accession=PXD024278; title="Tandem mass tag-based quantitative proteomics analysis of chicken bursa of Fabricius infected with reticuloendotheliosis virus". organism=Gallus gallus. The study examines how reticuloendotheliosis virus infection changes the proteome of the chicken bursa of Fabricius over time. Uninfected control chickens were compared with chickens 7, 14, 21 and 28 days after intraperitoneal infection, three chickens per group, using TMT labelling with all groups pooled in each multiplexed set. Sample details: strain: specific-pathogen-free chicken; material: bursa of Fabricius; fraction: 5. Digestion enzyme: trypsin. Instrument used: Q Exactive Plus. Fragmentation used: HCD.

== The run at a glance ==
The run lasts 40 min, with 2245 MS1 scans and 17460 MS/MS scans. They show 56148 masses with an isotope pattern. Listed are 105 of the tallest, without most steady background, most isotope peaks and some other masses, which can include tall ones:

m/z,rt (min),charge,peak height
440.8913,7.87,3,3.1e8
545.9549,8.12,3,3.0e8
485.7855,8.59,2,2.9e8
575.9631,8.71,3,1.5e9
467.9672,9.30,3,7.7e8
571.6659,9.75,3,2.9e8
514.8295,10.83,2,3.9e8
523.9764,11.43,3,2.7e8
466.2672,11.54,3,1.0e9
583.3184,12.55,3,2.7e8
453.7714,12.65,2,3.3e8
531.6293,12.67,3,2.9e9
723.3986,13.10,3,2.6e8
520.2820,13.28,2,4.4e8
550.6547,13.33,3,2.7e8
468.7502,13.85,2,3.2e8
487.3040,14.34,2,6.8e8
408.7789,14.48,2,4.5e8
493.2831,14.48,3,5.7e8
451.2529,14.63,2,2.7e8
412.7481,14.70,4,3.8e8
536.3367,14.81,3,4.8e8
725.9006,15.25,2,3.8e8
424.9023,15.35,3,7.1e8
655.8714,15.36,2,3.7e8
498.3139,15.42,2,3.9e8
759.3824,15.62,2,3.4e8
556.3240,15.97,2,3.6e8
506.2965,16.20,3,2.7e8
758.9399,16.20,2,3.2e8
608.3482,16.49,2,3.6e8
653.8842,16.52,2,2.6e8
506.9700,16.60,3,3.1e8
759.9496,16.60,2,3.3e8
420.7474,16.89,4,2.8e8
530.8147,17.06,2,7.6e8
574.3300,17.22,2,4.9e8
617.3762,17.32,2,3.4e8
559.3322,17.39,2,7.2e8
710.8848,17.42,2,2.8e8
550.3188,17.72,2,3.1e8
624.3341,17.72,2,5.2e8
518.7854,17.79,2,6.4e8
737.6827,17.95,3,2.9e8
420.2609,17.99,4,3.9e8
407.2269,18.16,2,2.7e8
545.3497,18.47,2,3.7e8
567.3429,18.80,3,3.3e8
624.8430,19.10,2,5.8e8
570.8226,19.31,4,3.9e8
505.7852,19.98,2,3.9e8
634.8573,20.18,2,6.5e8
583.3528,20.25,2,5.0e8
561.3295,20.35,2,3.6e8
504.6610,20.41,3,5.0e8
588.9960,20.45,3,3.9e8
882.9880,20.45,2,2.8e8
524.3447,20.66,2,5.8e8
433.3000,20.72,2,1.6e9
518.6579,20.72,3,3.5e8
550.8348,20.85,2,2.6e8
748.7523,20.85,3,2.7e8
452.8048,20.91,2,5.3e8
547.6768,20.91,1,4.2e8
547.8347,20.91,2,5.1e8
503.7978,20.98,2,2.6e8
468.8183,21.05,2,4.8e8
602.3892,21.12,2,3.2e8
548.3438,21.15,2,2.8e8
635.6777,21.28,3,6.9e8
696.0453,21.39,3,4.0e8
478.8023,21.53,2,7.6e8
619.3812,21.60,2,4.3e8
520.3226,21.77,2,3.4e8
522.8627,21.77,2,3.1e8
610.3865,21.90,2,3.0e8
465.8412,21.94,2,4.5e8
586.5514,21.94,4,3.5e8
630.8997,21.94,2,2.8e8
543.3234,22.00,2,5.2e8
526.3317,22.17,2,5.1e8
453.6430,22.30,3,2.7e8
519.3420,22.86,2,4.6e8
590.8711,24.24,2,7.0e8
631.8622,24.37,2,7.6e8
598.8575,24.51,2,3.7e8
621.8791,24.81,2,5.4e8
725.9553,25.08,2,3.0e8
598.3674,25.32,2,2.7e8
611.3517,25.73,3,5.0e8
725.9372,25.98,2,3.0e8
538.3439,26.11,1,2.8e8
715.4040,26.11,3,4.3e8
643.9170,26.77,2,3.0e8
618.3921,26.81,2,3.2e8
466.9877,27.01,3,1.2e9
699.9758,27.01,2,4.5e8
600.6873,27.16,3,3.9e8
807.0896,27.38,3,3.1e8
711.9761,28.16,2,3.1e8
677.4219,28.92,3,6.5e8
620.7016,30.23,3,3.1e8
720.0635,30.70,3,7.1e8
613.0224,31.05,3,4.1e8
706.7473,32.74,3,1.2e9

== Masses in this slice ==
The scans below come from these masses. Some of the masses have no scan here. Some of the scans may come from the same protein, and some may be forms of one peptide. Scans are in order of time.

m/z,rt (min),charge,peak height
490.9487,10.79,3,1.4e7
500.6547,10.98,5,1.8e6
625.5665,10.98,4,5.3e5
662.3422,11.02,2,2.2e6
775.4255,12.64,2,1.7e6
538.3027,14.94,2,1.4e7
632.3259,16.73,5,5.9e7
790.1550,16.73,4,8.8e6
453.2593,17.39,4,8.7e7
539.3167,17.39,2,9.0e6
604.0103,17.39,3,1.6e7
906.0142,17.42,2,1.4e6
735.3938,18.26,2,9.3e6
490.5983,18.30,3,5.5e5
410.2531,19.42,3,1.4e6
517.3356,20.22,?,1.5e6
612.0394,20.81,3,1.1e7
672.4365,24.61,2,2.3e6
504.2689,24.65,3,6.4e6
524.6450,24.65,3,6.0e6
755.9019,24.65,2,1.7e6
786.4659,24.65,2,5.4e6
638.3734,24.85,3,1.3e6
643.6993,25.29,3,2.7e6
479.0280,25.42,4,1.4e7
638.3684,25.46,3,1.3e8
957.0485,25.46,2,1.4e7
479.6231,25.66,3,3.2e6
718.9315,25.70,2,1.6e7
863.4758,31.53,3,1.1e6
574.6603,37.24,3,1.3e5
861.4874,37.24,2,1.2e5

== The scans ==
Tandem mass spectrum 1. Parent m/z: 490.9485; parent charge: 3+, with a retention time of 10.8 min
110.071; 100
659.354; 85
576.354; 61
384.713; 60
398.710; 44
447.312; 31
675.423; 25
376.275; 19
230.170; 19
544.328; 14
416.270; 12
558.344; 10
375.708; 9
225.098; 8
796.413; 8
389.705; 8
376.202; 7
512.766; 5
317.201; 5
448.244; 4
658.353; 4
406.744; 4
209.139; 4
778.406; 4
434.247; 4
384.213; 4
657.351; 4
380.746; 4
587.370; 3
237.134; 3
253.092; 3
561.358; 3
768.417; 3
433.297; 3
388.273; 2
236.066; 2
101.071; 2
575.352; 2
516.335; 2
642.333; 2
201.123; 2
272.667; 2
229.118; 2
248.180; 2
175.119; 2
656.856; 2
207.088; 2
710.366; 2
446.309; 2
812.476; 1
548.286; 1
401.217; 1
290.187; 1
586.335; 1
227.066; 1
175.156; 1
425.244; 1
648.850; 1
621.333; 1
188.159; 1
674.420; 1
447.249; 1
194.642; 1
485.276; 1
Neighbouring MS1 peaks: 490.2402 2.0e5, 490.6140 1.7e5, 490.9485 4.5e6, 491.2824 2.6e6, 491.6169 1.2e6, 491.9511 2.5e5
Sequence: (tmt)-SVQDHVEAK(tmt)
Estimated probability: 0.99
Source protein: Tyrosine-protein kinase BAZ1B (BAZ1B, A0A8V1AMK9)
Peak labels: 110.071 Imm-H, 659.354 b4, 576.354 y3, 398.710 b5++, 447.312 y2, 675.423 y4, 376.275 y1, 230.170 whole tag, 544.328 b3, 416.270 b2, 558.344 y3-H2O, 225.098 int. DH-CO, 796.413 b5, 389.705 b5-H2O++, 512.766 b7++, 317.201 b1, 448.244 b6++, 406.744 y5++, 209.139 int. HV-CO, 778.406 b5-H2O, 237.134 int. HV, 253.092 int. DH, 768.417 a5, 388.273 a2, 101.071 Imm-Q, 516.335 a3, 642.333 b4-NH3, 201.123 int. VE-CO, 229.118 int. VE, 812.476 y5, 548.286 b8++, 485.276 precursor-NH3+++

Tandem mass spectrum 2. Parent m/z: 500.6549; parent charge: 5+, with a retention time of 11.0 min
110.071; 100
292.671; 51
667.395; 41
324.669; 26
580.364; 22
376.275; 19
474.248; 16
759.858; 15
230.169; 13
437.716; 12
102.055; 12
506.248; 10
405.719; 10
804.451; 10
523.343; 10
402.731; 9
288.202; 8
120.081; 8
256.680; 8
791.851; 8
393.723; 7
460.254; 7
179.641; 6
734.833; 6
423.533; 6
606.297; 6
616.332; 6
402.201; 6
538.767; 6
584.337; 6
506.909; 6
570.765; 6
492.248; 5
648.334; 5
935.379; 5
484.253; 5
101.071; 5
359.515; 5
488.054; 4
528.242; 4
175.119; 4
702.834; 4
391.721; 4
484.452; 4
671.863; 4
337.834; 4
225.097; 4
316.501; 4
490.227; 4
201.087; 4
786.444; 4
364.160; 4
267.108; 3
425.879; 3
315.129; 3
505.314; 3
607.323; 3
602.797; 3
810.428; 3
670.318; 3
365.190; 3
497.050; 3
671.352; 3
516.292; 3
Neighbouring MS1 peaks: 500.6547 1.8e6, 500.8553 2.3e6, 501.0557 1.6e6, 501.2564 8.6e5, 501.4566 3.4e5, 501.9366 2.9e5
Sequence: (tmt)-RM(ox)DPEHEQAENIHSGFK(tmt)
Estimated probability: 0.99
Source protein: Heterochromatin-associated protein MENT (SERPINB10, O73790)
Peak labels: 110.071 Imm-H, 667.395 y4, 324.669 b3++, 580.364 y3, 376.275 y1, 230.169 whole tag, 437.716 b5++, 102.055 Imm-E, 506.248 b6++, 804.451 y5, 523.343 y2, 402.731 y5++, 120.081 Imm-F, 791.851 b11++, 393.723 y5-H2O++, 734.833 b10++, 423.533 b8+++, 616.332 y9++, 584.337 b3-CH4SO, 570.765 b7++, 648.334 b3, 101.071 Imm-Q, 528.242 b11+++, 337.834 b6+++, 225.097 int. HS, 490.227 b10+++, 201.087 int. AE, 786.444 y5-H2O, 364.160 int. PEH, 267.108 int. EH, 315.129 int. AEN, 505.314 a2, 607.323 y9-H2O++, 810.428 b5-CH4SO, 670.318 b9++, 365.190 int. NIH, 497.050 precursor-H2O^5, 671.352 y10-H2O++, 516.292 y7++

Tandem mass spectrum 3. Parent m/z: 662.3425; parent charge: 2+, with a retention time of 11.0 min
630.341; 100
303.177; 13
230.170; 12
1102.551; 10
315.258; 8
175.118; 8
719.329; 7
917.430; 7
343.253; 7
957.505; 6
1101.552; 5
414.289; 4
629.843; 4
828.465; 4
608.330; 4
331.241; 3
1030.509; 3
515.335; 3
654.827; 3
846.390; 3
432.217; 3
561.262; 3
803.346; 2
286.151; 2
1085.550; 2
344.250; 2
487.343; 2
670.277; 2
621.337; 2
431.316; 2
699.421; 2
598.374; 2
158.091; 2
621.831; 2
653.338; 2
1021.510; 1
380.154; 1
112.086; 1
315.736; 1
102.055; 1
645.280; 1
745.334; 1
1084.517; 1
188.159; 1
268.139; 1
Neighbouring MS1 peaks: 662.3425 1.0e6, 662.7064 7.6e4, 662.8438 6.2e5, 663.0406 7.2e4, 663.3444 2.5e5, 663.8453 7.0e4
Sequence: (tmt)-LATM(ox)TEEQR
Estimated probability: 0.99
Source protein: Tyrosine-protein kinase BAZ1B (BAZ1B, A0A8V1AMK9)
Peak labels: 630.341 precursor-CH4SO++, 303.177 y2, 230.170 whole tag, 315.258 a1, 175.118 y1, 917.430 y8-CH4SO, 343.253 b1, 957.505 b7-CH4SO, 414.289 b2, 828.465 b6-CH4SO, 515.335 b3, 846.390 y7-CH4SO, 432.217 y3, 561.262 y4, 286.151 y2-NH3, 487.343 a3, 699.421 b5-CH4SO, 598.374 b4-CH4SO, 158.091 y1-NH3, 653.338 precursor-H2O++, 1021.510 b7, 112.086 Imm-R-NH3, 102.055 Imm-E, 645.280 y5-NH3

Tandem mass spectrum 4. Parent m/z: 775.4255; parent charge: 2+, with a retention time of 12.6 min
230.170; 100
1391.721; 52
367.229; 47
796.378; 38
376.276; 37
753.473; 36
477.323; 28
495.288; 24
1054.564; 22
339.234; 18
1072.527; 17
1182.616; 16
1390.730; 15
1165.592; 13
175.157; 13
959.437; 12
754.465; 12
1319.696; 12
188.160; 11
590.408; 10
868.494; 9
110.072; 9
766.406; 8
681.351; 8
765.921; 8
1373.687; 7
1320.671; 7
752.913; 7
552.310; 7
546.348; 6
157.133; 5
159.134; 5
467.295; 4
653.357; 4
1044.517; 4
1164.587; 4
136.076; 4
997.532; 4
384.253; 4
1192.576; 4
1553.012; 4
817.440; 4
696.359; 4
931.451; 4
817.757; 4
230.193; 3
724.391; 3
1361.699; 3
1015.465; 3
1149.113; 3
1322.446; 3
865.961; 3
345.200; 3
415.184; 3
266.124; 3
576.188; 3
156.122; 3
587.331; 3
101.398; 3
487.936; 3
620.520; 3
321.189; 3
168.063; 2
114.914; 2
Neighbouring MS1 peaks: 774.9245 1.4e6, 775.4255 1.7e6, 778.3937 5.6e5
Sequence: (tmt)-HQGEDYITK(tmt) with an M+1 precursor
Estimated probability: 0.99
Source protein: Tyrosine-protein kinase BAZ1B (BAZ1B, A0A8V1AMK9)
Peak labels: 230.170 whole tag, 367.229 b1, 796.378 b5, 376.276 y1, 753.473 y4, 477.323 y2, 495.288 b2, 1054.564 y7, 339.234 a1, 1072.527 b7, 1182.616 y8, 1165.592 y8-NH3, 959.437 b6, 590.408 y3, 868.494 y5, 110.072 Imm-H, 766.406 precursor-NH3++, 681.351 b4, 765.921 precursor-H2O++, 552.310 b3, 467.295 a2, 653.357 a4, 136.076 Imm-Y, 997.532 y6, 931.451 a6

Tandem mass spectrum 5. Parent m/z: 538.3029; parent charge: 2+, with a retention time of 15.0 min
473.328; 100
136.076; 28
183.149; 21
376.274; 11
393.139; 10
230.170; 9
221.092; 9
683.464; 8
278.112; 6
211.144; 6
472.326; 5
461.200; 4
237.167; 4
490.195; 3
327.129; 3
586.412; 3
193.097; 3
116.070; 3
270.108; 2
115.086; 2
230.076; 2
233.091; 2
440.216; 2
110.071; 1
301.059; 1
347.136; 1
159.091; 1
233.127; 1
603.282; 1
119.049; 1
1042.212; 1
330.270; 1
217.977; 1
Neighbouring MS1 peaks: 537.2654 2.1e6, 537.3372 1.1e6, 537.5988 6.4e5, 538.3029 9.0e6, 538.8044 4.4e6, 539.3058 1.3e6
Sequence: YGGDPIPK(tmt)
Estimated probability: 0.99
Source protein: Filamin (Q90WF1)
Peak labels: 473.328 y2, 136.076 Imm-Y, 183.149 int. PI-CO, 376.274 y1, 393.139 b4, 230.170 whole tag, 221.092 b2, 683.464 y4, 278.112 b3, 211.144 int. PI, 490.195 b5, 327.129 int. GGDP, 586.412 y3, 193.097 a2, 270.108 int. GDP, 230.076 int. GGD, 603.282 b6

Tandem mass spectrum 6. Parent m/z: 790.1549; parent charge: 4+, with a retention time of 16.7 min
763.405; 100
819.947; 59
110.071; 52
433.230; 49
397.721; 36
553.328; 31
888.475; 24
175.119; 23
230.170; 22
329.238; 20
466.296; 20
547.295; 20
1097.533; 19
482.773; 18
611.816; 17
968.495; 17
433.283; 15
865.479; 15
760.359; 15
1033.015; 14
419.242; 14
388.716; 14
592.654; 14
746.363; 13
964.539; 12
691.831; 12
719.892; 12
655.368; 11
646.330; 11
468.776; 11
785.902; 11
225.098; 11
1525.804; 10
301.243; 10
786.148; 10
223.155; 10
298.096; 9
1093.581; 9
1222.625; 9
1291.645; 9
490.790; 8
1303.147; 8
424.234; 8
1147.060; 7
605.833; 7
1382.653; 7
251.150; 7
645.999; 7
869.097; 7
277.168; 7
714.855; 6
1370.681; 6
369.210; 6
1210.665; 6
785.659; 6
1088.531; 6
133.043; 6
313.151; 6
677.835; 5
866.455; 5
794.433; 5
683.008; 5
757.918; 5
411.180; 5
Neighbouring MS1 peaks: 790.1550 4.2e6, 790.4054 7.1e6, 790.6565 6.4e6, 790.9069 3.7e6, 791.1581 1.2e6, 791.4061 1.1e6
Sequence: (tmt)-VHSPSGAVEEC(cam)HISEVTEDK(tmt)YAVR
Estimated probability: 0.99
Source protein: Filamin (Q90WF1)
Peak labels: 763.405 y11++, 819.947 y12++, 110.071 Imm-H, 397.721 b6++, 553.328 b3, 888.475 y13++, 175.119 y1, 230.170 whole tag, 329.238 b1, 466.296 b2, 547.295 b9++, 1097.533 y16++, 482.773 b8++, 611.816 b10++, 968.495 y14++, 865.479 b7, 760.359 b12++, 1033.015 y15++, 388.716 b6-H2O++, 592.654 y13+++, 964.539 b8, 691.831 b11++, 719.892 y10++, 655.368 y9++, 646.330 y14+++ M+1, 785.902 precursor-NH3++++, 225.098 int. HS, 1525.804 y11, 301.243 a1, 786.148 precursor-NH3++++ M+1, 223.155 int. HI-CO, 298.096 int. C(cam)H, 1093.581 b9, 1222.625 b10, 490.790 y6++, 1303.147 y21++, 424.234 b7-H2O++, 1147.060 y17++, 605.833 y8++, 1382.653 b11, 251.150 int. HI, 645.999 y14+++, 869.097 y21+++, 277.168 b3++, 369.210 b5++, 1210.665 y8, 785.659 precursor-H2O++++, 1088.531 y16-H2O++, 133.043 Imm-C(cam), 313.151 int. PSGA, 794.433 b6, 411.180 int. C(cam)HI

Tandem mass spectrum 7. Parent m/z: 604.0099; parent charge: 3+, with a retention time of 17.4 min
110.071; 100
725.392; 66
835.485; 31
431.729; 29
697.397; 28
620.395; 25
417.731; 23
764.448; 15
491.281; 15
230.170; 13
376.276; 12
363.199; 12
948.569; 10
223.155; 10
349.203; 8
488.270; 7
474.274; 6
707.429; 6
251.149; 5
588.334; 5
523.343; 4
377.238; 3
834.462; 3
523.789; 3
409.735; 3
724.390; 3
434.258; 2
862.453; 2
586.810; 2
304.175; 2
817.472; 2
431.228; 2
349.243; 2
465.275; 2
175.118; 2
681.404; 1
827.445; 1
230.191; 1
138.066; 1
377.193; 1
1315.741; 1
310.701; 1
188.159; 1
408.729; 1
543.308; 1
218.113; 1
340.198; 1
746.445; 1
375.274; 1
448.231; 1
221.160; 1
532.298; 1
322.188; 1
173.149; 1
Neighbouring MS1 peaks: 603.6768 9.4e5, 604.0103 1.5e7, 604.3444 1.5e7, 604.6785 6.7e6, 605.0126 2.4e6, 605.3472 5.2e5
Sequence: (tmt)-FGGPHHIAGSPFK(tmt)
Estimated probability: 0.99
Source protein: Filamin (Q90WF1)
Peak labels: 110.071 Imm-H, 725.392 b5, 835.485 y6, 431.729 b6++, 697.397 a5, 620.395 y3, 764.448 y5, 491.281 b3, 230.170 whole tag, 376.276 y1, 363.199 b5++, 948.569 y7, 223.155 int. HI-CO, 488.270 b7++, 707.429 y4, 251.149 int. HI, 588.334 b4, 523.343 y2, 377.238 b1, 523.789 b8++, 409.735 y6-NH3++, 434.258 b2, 862.453 b6, 586.810 b10-H2O++, 817.472 y6-H2O, 349.243 a1, 310.701 y3++, 746.445 y5-H2O, 322.188 int. HIA

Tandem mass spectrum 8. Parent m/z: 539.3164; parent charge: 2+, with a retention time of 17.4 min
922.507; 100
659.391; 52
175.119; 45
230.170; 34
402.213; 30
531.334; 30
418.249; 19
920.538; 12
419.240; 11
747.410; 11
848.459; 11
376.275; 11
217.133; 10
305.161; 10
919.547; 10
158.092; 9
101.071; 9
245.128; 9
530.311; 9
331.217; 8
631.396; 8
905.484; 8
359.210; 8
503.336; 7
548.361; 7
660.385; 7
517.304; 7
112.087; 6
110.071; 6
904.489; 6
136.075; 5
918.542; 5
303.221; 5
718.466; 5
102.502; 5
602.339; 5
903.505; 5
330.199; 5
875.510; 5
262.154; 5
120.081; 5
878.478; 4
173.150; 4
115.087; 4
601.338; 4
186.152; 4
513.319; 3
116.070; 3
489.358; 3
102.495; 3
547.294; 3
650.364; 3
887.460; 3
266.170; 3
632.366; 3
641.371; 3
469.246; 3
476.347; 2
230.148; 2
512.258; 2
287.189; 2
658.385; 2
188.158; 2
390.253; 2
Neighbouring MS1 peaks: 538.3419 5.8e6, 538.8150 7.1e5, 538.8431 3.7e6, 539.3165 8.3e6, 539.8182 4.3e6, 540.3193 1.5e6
Sequence: (tmt)-TSIQPFR
Estimated probability: 0.98
Source protein: Heterochromatin-associated protein MENT (SERPINB10, O73790)
Peak labels: 659.391 b4, 175.119 y1, 230.170 whole tag, 402.213 y3-NH3, 531.334 b3, 418.249 b2, 419.240 y3, 747.410 y6, 217.133 int. PF-CO, 305.161 y2-NH3, 158.092 y1-NH3, 101.071 Imm-Q, 245.128 int. PF, 530.311 precursor-H2O++, 331.217 b1, 631.396 a4, 503.336 a3, 660.385 y5, 112.087 Imm-R-NH3, 303.221 a1, 903.505 b6, 120.081 Imm-F, 513.319 b3-H2O, 547.294 y4, 641.371 b4-H2O, 390.253 a2

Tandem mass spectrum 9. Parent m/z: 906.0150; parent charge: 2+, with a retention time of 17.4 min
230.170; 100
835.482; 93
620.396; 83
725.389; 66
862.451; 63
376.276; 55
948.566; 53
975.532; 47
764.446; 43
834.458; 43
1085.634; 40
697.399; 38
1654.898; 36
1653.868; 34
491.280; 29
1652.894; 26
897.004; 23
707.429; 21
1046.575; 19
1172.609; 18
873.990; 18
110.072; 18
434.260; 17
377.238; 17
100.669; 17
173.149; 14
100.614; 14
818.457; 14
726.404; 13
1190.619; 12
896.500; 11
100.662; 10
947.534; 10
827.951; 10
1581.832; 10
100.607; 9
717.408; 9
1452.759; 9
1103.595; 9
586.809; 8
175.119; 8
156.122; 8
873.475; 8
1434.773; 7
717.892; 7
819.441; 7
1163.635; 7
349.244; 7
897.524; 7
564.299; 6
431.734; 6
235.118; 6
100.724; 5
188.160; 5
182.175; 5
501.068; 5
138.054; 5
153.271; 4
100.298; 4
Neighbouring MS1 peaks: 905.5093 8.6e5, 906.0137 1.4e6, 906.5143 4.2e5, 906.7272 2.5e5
Sequence: (tmt)-FGGPHHIAGSPFK(tmt) with an M+1 precursor
Estimated probability: 0.99
Source protein: Filamin (Q90WF1)
Peak labels: 230.170 whole tag, 835.482 y6, 620.396 y3, 725.389 b5, 862.451 b6, 376.276 y1, 948.566 y7, 975.532 b7, 764.446 y5, 834.458 a6, 1085.634 y8, 697.399 a5, 491.280 b3, 897.004 precursor-NH3++, 707.429 y4, 1046.575 b8, 1172.609 b10-H2O, 110.072 Imm-H, 434.260 b2, 377.238 b1, 818.457 y6-NH3, 1190.619 b10, 896.500 precursor-H2O++, 947.534 a7, 717.408 y12++, 1103.595 b9, 586.809 b10-H2O++, 1434.773 b12, 717.892 b12++, 349.244 a1, 431.734 b6++, 235.118 int. PH

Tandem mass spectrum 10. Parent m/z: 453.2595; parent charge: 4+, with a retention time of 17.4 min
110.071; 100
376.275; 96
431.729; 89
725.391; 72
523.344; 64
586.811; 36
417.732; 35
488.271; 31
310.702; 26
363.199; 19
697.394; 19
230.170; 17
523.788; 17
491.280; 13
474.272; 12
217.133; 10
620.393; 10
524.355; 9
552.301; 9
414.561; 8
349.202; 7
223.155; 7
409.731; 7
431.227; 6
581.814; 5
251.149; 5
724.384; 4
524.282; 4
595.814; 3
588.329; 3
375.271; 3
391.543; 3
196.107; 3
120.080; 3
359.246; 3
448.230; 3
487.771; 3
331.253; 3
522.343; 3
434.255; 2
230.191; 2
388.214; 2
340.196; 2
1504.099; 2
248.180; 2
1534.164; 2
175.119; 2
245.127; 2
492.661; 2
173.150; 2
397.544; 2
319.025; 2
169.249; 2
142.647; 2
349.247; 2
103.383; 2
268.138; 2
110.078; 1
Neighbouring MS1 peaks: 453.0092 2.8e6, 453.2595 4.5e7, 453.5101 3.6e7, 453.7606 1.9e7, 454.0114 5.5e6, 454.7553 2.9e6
The same neutral mass as scan 7, in a different charge state and at about the same time. The peaks in common include scan 7's b5++, b6++, b7++, b8++, y1, y2, y3 and y3++.
Sequence: (tmt)-FGGPHHIAGSPFK(tmt)
Estimated probability: 0.99
Source protein: Filamin (Q90WF1)
Peak labels: 110.071 Imm-H, 376.275 y1, 431.729 b6++, 725.391 b5, 523.344 y2, 586.811 b10-H2O++, 488.271 b7++, 310.702 y3++, 363.199 b5++, 697.394 a5, 230.170 whole tag, 523.788 b8++, 491.280 b3, 217.133 int. PF-CO, 620.393 y3, 552.301 b9++, 223.155 int. HI-CO, 409.731 y6-NH3++, 251.149 int. HI, 595.814 b10++, 588.329 b4, 120.080 Imm-F, 359.246 y1-NH3, 434.255 b2, 245.127 int. PF, 397.544 b10+++, 349.247 a1

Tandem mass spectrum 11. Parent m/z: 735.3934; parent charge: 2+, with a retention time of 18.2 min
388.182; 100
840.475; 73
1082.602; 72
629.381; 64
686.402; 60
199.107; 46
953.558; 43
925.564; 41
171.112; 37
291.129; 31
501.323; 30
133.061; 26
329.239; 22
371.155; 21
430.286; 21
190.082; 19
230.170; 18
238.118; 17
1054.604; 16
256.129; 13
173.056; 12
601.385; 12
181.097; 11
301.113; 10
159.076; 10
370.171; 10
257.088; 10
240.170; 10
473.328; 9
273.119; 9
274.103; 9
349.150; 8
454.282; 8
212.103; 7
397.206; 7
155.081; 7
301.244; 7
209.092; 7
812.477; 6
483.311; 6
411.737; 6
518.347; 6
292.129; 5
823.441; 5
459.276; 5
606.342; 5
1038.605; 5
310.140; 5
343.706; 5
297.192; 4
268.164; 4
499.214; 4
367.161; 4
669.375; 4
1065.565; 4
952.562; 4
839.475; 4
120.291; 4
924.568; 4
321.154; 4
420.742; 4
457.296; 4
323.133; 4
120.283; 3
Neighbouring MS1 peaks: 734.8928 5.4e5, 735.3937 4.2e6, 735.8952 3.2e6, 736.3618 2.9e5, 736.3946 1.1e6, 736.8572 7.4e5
Sequence: (tmt)-VTAQGPGIEPTGN
Estimated probability: 0.99
Source protein: Filamin (Q90WF1)
Peak labels: 388.182 y4, 840.475 b7, 1082.602 b9, 629.381 b4, 686.402 b5, 199.107 int. PT, 953.558 b8, 925.564 a8, 171.112 int. GI, 291.129 y3, 501.323 b3, 133.061 y1, 329.239 b1, 371.155 y4-NH3, 430.286 b2, 190.082 y2, 230.170 whole tag, 238.118 int. PTG-H2O, 1054.604 a9, 256.129 int. PTG, 173.056 y2-NH3, 601.385 a4, 181.097 int. PT-H2O, 159.076 int. TG, 370.171 y4-H2O, 473.328 a3, 273.119 y3-H2O, 274.103 y3-NH3, 212.103 int. GPG, 397.206 int. PGIE, 155.081 int. GP, 301.244 a1, 812.477 a7, 483.311 b3-H2O, 268.164 int. PGI, 499.214 y5-H2O, 669.375 b5-NH3

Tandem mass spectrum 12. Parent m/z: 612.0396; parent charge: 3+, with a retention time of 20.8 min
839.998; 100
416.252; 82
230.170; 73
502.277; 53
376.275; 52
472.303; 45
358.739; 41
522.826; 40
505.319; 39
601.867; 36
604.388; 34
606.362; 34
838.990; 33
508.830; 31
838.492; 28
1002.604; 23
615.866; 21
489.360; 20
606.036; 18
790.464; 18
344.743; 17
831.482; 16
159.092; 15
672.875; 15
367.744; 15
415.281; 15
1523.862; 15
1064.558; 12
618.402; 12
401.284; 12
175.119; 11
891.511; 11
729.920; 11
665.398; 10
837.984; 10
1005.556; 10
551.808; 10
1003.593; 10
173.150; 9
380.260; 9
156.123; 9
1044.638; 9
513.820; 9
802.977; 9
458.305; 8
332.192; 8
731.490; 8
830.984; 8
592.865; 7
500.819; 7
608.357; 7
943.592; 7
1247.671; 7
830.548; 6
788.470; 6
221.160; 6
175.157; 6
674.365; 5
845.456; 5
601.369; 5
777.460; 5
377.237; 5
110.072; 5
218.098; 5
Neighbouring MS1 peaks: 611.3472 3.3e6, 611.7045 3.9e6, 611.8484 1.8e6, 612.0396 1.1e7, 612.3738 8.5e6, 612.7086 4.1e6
Sequence: (tmt)-K(tmt)EINTWVEK(tmt)
Estimated probability: 0.99
Source protein: Heterochromatin-associated protein MENT (SERPINB10, O73790)
Peak labels: 230.170 whole tag, 376.275 y1, 472.303 b4++, 358.739 b2++, 522.826 b5++, 505.319 y2, 604.388 y3, 606.362 precursor-NH3+++, 615.866 b6++, 606.036 precursor-H2O+++, 790.464 y4, 159.092 Imm-W, 415.281 b3++, 891.511 y5, 729.920 b8++, 665.398 b7++, 1005.556 y6, 1044.638 b5, 513.820 b5-H2O++, 943.592 b4, 1247.671 y8

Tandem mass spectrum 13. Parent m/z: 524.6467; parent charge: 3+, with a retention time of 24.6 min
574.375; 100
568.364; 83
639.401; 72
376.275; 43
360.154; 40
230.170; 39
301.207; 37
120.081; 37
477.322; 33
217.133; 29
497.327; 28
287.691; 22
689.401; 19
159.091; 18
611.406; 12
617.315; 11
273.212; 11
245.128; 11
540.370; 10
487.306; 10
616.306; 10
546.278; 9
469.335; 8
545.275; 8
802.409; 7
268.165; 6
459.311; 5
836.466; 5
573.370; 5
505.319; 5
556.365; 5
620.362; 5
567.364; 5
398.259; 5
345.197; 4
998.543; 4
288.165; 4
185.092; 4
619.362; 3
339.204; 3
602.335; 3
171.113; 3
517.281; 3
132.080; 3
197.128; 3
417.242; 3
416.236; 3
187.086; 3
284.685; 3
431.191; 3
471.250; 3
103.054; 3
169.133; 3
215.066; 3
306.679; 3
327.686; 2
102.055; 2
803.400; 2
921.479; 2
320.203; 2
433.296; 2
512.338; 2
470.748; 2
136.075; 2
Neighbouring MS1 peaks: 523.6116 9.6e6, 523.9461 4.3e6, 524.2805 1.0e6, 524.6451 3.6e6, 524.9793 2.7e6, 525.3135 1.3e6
Sequence: (tmt)-APVAAPFDPTK(tmt)
Estimated probability: 0.99
Source protein: Filamin (Q90WF1)
Peak labels: 574.375 y3, 568.364 b4, 639.401 b5, 376.275 y1, 360.154 int. PFD, 230.170 whole tag, 301.207 b1, 120.081 Imm-F, 477.322 y2, 217.133 int. PF-CO, 497.327 b3, 287.691 y3++, 689.401 y4, 611.406 a5, 273.212 a1, 245.128 int. PF, 540.370 a4, 469.335 a3, 268.165 int. PVA, 459.311 y2-H2O, 836.466 y5, 556.365 y3-H2O, 398.259 b2, 998.543 b8, 339.204 int. PVAA, 171.113 int. VA, 197.128 int. PV, 431.191 int. APFD, 169.133 int. PV-CO

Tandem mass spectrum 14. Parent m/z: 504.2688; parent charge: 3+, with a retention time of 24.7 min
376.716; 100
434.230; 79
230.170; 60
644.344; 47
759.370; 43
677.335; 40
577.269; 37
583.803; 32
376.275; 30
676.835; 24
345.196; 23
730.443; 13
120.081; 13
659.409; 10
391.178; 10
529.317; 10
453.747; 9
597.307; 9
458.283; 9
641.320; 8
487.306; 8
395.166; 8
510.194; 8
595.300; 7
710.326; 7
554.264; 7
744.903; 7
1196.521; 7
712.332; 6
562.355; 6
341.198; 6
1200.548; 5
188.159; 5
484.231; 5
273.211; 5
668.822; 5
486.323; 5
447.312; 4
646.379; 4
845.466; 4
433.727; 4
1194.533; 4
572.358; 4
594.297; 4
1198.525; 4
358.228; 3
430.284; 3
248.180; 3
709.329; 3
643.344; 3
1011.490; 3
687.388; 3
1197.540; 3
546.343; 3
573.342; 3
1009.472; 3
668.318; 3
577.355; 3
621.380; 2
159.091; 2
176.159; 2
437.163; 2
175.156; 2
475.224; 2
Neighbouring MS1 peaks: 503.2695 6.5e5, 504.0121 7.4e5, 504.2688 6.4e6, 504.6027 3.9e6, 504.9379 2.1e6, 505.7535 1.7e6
Sequence: (tmt)-DLADDAPWK(tmt), carrying a sodium ion in place of a proton (+21.982 Da) at an undetermined site
Estimated probability: 0.90
Source protein: Filamin (Q90WF1)
Peak labels: 434.230 y5++, 230.170 whole tag, 644.344 b4, 583.803 y8++, 376.275 y1, 345.196 b1, 730.443 y4, 659.409 y3, 529.317 b3, 458.283 b2, 562.355 y2, 430.284 a2, 159.091 Imm-W, 437.163 int. LADD(na)

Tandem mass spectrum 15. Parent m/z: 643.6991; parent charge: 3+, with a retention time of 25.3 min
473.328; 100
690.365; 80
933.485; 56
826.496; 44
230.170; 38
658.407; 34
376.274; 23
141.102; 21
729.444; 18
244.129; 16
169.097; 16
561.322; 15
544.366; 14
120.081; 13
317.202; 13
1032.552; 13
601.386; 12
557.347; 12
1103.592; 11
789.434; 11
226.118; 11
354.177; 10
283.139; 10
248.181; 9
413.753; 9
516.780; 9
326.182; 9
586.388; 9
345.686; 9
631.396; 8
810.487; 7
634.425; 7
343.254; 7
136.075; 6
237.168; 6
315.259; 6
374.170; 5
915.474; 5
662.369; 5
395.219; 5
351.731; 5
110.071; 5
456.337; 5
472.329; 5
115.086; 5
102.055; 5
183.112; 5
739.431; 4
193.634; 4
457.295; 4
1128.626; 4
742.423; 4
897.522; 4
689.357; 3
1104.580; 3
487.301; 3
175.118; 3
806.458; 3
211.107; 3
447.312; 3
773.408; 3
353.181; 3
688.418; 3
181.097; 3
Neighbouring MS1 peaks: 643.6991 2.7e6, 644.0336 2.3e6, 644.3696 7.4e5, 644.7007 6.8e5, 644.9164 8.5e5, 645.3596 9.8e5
Sequence: unidentified

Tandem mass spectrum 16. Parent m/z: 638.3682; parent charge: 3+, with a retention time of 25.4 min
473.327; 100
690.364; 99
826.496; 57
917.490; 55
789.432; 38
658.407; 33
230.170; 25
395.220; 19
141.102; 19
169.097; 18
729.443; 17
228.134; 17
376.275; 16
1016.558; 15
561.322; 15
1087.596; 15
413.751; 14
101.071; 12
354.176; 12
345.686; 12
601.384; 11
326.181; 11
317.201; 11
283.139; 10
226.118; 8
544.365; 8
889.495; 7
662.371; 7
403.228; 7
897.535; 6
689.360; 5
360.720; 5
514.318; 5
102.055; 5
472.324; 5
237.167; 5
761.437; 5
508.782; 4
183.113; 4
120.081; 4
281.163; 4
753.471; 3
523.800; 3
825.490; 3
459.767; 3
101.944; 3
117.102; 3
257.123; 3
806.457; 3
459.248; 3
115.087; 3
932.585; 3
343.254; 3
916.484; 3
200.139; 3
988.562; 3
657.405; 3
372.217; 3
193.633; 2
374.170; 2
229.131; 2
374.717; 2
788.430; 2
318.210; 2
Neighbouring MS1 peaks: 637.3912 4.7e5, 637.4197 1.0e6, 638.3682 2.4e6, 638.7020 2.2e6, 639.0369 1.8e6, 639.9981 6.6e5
Sequence: (tmt)-SPFEVQVAPAGGAPK(tmt)
Estimated probability: 0.99
Source protein: Filamin (Q90WF1)
Peak labels: 473.327 y2, 690.364 b4, 826.496 y7, 917.490 b6, 789.432 b5, 658.407 y5, 230.170 whole tag, 141.102 int. AP-CO, 169.097 int. AP, 729.443 y6, 228.134 int. VQ, 376.275 y1, 1016.558 b7, 561.322 b3, 1087.596 b8, 413.751 y7++, 101.071 Imm-Q, 354.176 int. PAGGA, 601.384 y4, 317.201 b1, 283.139 int. PAGG, 226.118 int. PAG, 544.365 y3, 889.495 a6, 662.371 a4, 897.535 y8, 102.055 Imm-E, 237.167 y2++, 761.437 a5, 120.081 Imm-F, 257.123 int. AGGA, 200.139 int. VQ-CO, 988.562 a7, 374.170 int. PFE

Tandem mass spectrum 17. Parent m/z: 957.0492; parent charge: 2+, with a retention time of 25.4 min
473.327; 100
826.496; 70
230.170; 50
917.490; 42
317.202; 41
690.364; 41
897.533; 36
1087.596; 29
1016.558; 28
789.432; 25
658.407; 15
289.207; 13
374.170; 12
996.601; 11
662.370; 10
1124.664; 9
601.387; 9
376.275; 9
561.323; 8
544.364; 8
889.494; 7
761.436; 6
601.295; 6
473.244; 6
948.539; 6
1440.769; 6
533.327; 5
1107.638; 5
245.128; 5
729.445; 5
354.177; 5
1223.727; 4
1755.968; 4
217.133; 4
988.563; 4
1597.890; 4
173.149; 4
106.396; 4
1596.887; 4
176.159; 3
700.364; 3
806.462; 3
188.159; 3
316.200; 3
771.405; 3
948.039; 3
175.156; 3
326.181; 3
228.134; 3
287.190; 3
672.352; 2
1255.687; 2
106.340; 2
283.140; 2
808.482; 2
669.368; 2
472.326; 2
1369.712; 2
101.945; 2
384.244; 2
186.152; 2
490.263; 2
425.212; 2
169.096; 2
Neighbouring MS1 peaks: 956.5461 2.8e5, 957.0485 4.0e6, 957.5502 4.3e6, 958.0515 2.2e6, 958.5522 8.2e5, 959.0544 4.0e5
The same neutral mass as scan 16, in a different charge state and at about the same time. The peaks in common include that scan's y1, y2, y3, y4, y5, y6, y7 and y8.
Sequence: (tmt)-SPFEVQVAPAGGAPK(tmt)
Estimated probability: 0.99
Source protein: Filamin (Q90WF1)
Peak labels: 473.327 y2, 826.496 y7, 230.170 whole tag, 917.490 b6, 317.202 b1, 690.364 b4, 897.533 y8, 1087.596 b8, 1016.558 b7, 789.432 b5, 658.407 y5, 289.207 a1, 374.170 int. PFE, 996.601 y9, 662.370 a4, 1124.664 y10, 601.387 y4, 376.275 y1, 561.323 b3, 544.364 y3, 889.494 a6, 761.436 a5, 601.295 int. PFEVQ, 948.539 precursor-NH3++, 1440.769 b13, 533.327 a3, 1107.638 y10-NH3, 245.128 int. PF, 729.445 y6, 354.177 int. PAGGA, 1223.727 y11, 217.133 int. PF-CO, 988.563 a7, 1597.890 y14 M+1, 1596.887 y14, 700.364 int. PFEVQV, 948.039 precursor-H2O++, 228.134 int. VQ, 672.352 b4-H2O, 1255.687 b10, 283.140 int. PAGG, 169.096 int. AP

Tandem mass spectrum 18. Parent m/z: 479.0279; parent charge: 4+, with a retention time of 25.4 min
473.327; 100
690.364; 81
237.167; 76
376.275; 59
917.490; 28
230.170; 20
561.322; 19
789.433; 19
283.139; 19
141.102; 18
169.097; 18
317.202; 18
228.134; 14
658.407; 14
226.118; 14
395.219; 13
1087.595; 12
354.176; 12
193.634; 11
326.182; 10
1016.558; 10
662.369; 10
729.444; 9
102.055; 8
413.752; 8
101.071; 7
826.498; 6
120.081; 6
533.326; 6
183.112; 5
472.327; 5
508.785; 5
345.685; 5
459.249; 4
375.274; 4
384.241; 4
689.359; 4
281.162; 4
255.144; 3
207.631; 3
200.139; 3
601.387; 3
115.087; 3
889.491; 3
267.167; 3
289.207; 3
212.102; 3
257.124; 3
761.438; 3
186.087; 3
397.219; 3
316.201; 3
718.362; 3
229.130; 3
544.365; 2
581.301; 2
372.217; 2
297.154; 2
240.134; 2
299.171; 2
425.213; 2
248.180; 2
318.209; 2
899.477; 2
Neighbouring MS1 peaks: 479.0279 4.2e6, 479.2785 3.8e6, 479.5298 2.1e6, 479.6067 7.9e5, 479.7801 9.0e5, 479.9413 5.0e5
Same neutral mass as scan 16, in a different charge state and at about the same time. The peaks in common include scan 16's y2, y2++, y3, y4, y5, y6, y7 and y7++.
Sequence: (tmt)-SPFEVQVAPAGGAPK(tmt)
Estimated probability: 0.99
Source protein: Filamin (Q90WF1)
Peak labels: 473.327 y2, 690.364 b4, 237.167 y2++, 376.275 y1, 917.490 b6, 230.170 whole tag, 561.322 b3, 789.433 b5, 283.139 int. PAGG, 141.102 int. AP-CO, 169.097 int. AP, 317.202 b1, 228.134 int. VQ, 658.407 y5, 226.118 int. PAG, 1087.595 b8, 354.176 int. PAGGA, 1016.558 b7, 662.369 a4, 729.444 y6, 102.055 Imm-E, 413.752 y7++, 101.071 Imm-Q, 826.498 y7, 120.081 Imm-F, 533.326 a3, 200.139 int. VQ-CO, 601.387 y4, 889.491 a6, 289.207 a1, 257.124 int. AGGA, 761.438 a5, 186.087 int. AGG, 544.365 y3, 297.154 int. APAG, 240.134 int. APA, 299.171 int. QVA, 899.477 b6-H2O

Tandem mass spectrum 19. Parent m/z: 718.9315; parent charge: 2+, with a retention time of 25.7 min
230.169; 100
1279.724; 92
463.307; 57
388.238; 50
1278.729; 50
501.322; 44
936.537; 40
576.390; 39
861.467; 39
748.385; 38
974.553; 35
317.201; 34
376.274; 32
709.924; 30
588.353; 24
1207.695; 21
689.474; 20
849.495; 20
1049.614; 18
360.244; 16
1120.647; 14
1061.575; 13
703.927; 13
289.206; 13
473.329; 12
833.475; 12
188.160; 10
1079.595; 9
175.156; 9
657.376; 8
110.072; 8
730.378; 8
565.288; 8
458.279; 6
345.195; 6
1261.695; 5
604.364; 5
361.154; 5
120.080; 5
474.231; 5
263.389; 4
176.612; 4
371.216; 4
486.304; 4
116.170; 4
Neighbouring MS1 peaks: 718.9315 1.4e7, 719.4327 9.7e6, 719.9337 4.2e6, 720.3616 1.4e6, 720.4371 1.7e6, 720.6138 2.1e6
Sequence: (tmt)-SALSC(cam)IISK(tmt)
Estimated probability: 0.99
Source protein: Tyrosine-protein kinase BAZ1B (BAZ1B, A0A8V1AMK9)
Peak labels: 230.169 whole tag, 463.307 y2, 388.238 b2, 501.322 b3, 936.537 y6, 576.390 y3, 861.467 b6, 748.385 b5, 974.553 b7, 317.201 b1, 376.274 y1, 709.924 precursor-H2O++, 588.353 b4, 689.474 y4, 1049.614 y7, 360.244 a2, 1120.647 y8, 1061.575 b8, 289.206 a1, 473.329 a3, 833.475 a6, 730.378 b5-H2O, 361.154 int. LSC(cam)

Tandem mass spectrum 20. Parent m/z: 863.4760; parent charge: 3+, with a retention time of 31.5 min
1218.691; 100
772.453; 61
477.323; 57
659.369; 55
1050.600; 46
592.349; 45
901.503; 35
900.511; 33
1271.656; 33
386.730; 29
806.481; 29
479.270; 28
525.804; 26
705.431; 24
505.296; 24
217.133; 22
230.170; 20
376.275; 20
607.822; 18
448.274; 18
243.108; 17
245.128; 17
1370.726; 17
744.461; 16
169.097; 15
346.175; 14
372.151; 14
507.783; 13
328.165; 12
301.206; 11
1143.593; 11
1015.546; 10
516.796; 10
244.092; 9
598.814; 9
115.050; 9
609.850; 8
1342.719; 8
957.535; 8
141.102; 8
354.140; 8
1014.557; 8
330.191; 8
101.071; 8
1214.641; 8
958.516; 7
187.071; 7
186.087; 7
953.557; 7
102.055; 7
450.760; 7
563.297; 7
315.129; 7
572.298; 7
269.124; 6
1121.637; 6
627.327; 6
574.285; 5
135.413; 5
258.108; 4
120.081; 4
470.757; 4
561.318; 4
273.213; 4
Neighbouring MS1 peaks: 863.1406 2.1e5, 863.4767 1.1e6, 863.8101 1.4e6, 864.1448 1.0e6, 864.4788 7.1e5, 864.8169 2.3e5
Sequence: (tmt)-AFGPGLQGGQ(deam)AGVPAPFTIDTK(tmt)
Estimated probability: 0.99
Source protein: Filamin (Q90WF1)
Peak labels: 1218.691 y9, 772.453 b6, 477.323 y2, 659.369 b5, 1050.600 y7, 592.349 y3, 900.511 b7, 1271.656 b12, 806.481 y5, 525.804 y7++, 705.431 y4, 505.296 b3, 217.133 int. PF-CO, 230.170 whole tag, 376.275 y1, 448.274 b2, 243.108 int. QGG, 245.128 int. PF, 1370.726 b13, 744.461 a6, 169.097 int. PA, 346.175 int. PFT, 372.151 int. QGGQ(deam), 328.165 int. PFT-H2O, 301.206 b1, 1143.593 b10, 516.796 y7-H2O++, 244.092 int. GGQ(deam), 115.050 int. GG, 609.850 y9++, 957.535 b8, 141.102 int. PA-CO, 1014.557 b9, 101.071 Imm-Q, 1214.641 b11, 187.071 int. GQ(deam), 186.087 int. QG, 315.129 int. GGQ(deam)A, 1121.637 y8, 574.285 int. PFTID, 258.108 int. GQ(deam)A, 120.081 Imm-F, 561.318 y8++, 273.213 a1

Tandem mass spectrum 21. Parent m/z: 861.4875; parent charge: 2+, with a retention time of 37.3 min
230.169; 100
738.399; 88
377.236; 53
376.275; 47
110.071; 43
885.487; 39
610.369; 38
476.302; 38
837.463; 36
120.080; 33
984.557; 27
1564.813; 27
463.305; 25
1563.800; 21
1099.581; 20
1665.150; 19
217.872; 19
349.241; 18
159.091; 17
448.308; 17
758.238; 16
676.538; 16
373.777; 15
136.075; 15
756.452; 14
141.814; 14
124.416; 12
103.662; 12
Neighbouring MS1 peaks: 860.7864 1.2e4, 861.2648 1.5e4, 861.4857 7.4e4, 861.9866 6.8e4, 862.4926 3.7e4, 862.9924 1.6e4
Sequence: (tmt)-FVFDVFQFSK(tmt)
Estimated probability: 0.99
Source protein: UDP-N-acetylglucosamine pyrophosphorylase 1 like 1 (UAP1L1, A0A8V1AFW1)
Peak labels: 230.169 whole tag, 738.399 b4, 377.236 b1, 376.275 y1, 885.487 y5, 610.369 y3, 476.302 b2, 837.463 b5, 120.080 Imm-F, 984.557 y6, 463.305 y2, 1099.581 y7, 349.241 a1, 448.308 a2

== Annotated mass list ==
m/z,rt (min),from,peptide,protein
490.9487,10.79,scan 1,(tmt)-SVQDHVEAK(tmt),BAZ1B
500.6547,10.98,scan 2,(tmt)-RM(ox)DPEHEQAENIHSGFK(tmt),SERPINB10
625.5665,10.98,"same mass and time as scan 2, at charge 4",(tmt)-RM(ox)DPEHEQAENIHSGFK(tmt),SERPINB10
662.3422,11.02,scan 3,(tmt)-LATM(ox)TEEQR,BAZ1B
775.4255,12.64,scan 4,(tmt)-HQGEDYITK(tmt) with an M+1 precursor,BAZ1B
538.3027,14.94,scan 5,YGGDPIPK(tmt),Filamin (Q90WF1)
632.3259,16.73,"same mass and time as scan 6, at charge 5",(tmt)-VHSPSGAVEEC(cam)HISEVTEDK(tmt)YAVR,Filamin (Q90WF1)
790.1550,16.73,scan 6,(tmt)-VHSPSGAVEEC(cam)HISEVTEDK(tmt)YAVR,Filamin (Q90WF1)
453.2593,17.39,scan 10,(tmt)-FGGPHHIAGSPFK(tmt),Filamin (Q90WF1)
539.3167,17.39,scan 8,(tmt)-TSIQPFR,SERPINB10
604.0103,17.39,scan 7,(tmt)-FGGPHHIAGSPFK(tmt),Filamin (Q90WF1)
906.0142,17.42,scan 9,(tmt)-FGGPHHIAGSPFK(tmt) with an M+1 precursor,Filamin (Q90WF1)
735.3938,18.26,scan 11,(tmt)-VTAQGPGIEPTGN,Filamin (Q90WF1)
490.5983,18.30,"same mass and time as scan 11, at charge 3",(tmt)-VTAQGPGIEPTGN,Filamin (Q90WF1)
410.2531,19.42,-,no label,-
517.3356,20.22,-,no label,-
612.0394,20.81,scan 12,(tmt)-K(tmt)EINTWVEK(tmt),SERPINB10
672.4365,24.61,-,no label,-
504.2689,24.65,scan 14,"(tmt)-DLADDAPWK(tmt) and a sodium ion in place of a proton (+21.982 Da), position not fixed by the fragments",Filamin (Q90WF1)
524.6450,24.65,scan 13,(tmt)-APVAAPFDPTK(tmt),Filamin (Q90WF1)
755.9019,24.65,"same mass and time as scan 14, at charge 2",(tmt)-DLADDAPWK(tmt) with a sodium ion in place of a proton (+21.982 Da); the site is not settled,Filamin (Q90WF1)
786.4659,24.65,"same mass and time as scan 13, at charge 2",(tmt)-APVAAPFDPTK(tmt),Filamin (Q90WF1)
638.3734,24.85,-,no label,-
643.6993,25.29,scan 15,no label,-
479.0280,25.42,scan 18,(tmt)-SPFEVQVAPAGGAPK(tmt),Filamin (Q90WF1)
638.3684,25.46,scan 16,(tmt)-SPFEVQVAPAGGAPK(tmt),Filamin (Q90WF1)
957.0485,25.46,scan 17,(tmt)-SPFEVQVAPAGGAPK(tmt),Filamin (Q90WF1)
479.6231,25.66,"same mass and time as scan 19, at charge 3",(tmt)-SALSC(cam)IISK(tmt),BAZ1B
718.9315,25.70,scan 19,(tmt)-SALSC(cam)IISK(tmt),BAZ1B
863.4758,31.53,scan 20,(tmt)-AFGPGLQGGQ(deam)AGVPAPFTIDTK(tmt),Filamin (Q90WF1)
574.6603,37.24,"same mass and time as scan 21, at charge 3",(tmt)-FVFDVFQFSK(tmt),UAP1L1
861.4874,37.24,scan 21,(tmt)-FVFDVFQFSK(tmt),UAP1L1

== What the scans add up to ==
- Scans 1, 3, 4 and 19: 4 peptides of Tyrosine-protein kinase BAZ1B (BAZ1B, A0A8V1AMK9). These scans cover residues 489-497, 531-539, 758-766 and 1121-1129 of its 1489 residues.
- Scans 2, 8 and 12: 3 peptides of Heterochromatin-associated protein MENT (SERPINB10, O73790). These scans cover residues 83-99, 158-166 and 208-214 of its 410 residues.
- Scans 5, 6, 7, 9, 10, 11, 13, 14, 16, 17, 18 and 20: 8 peptides of Filamin (Q90WF1). These scans cover residues 20-28, 370-382, 548-562, 935-942, 1056-1077, 1136-1146, 2317-2340 and 2450-2462 of its 2610 residues.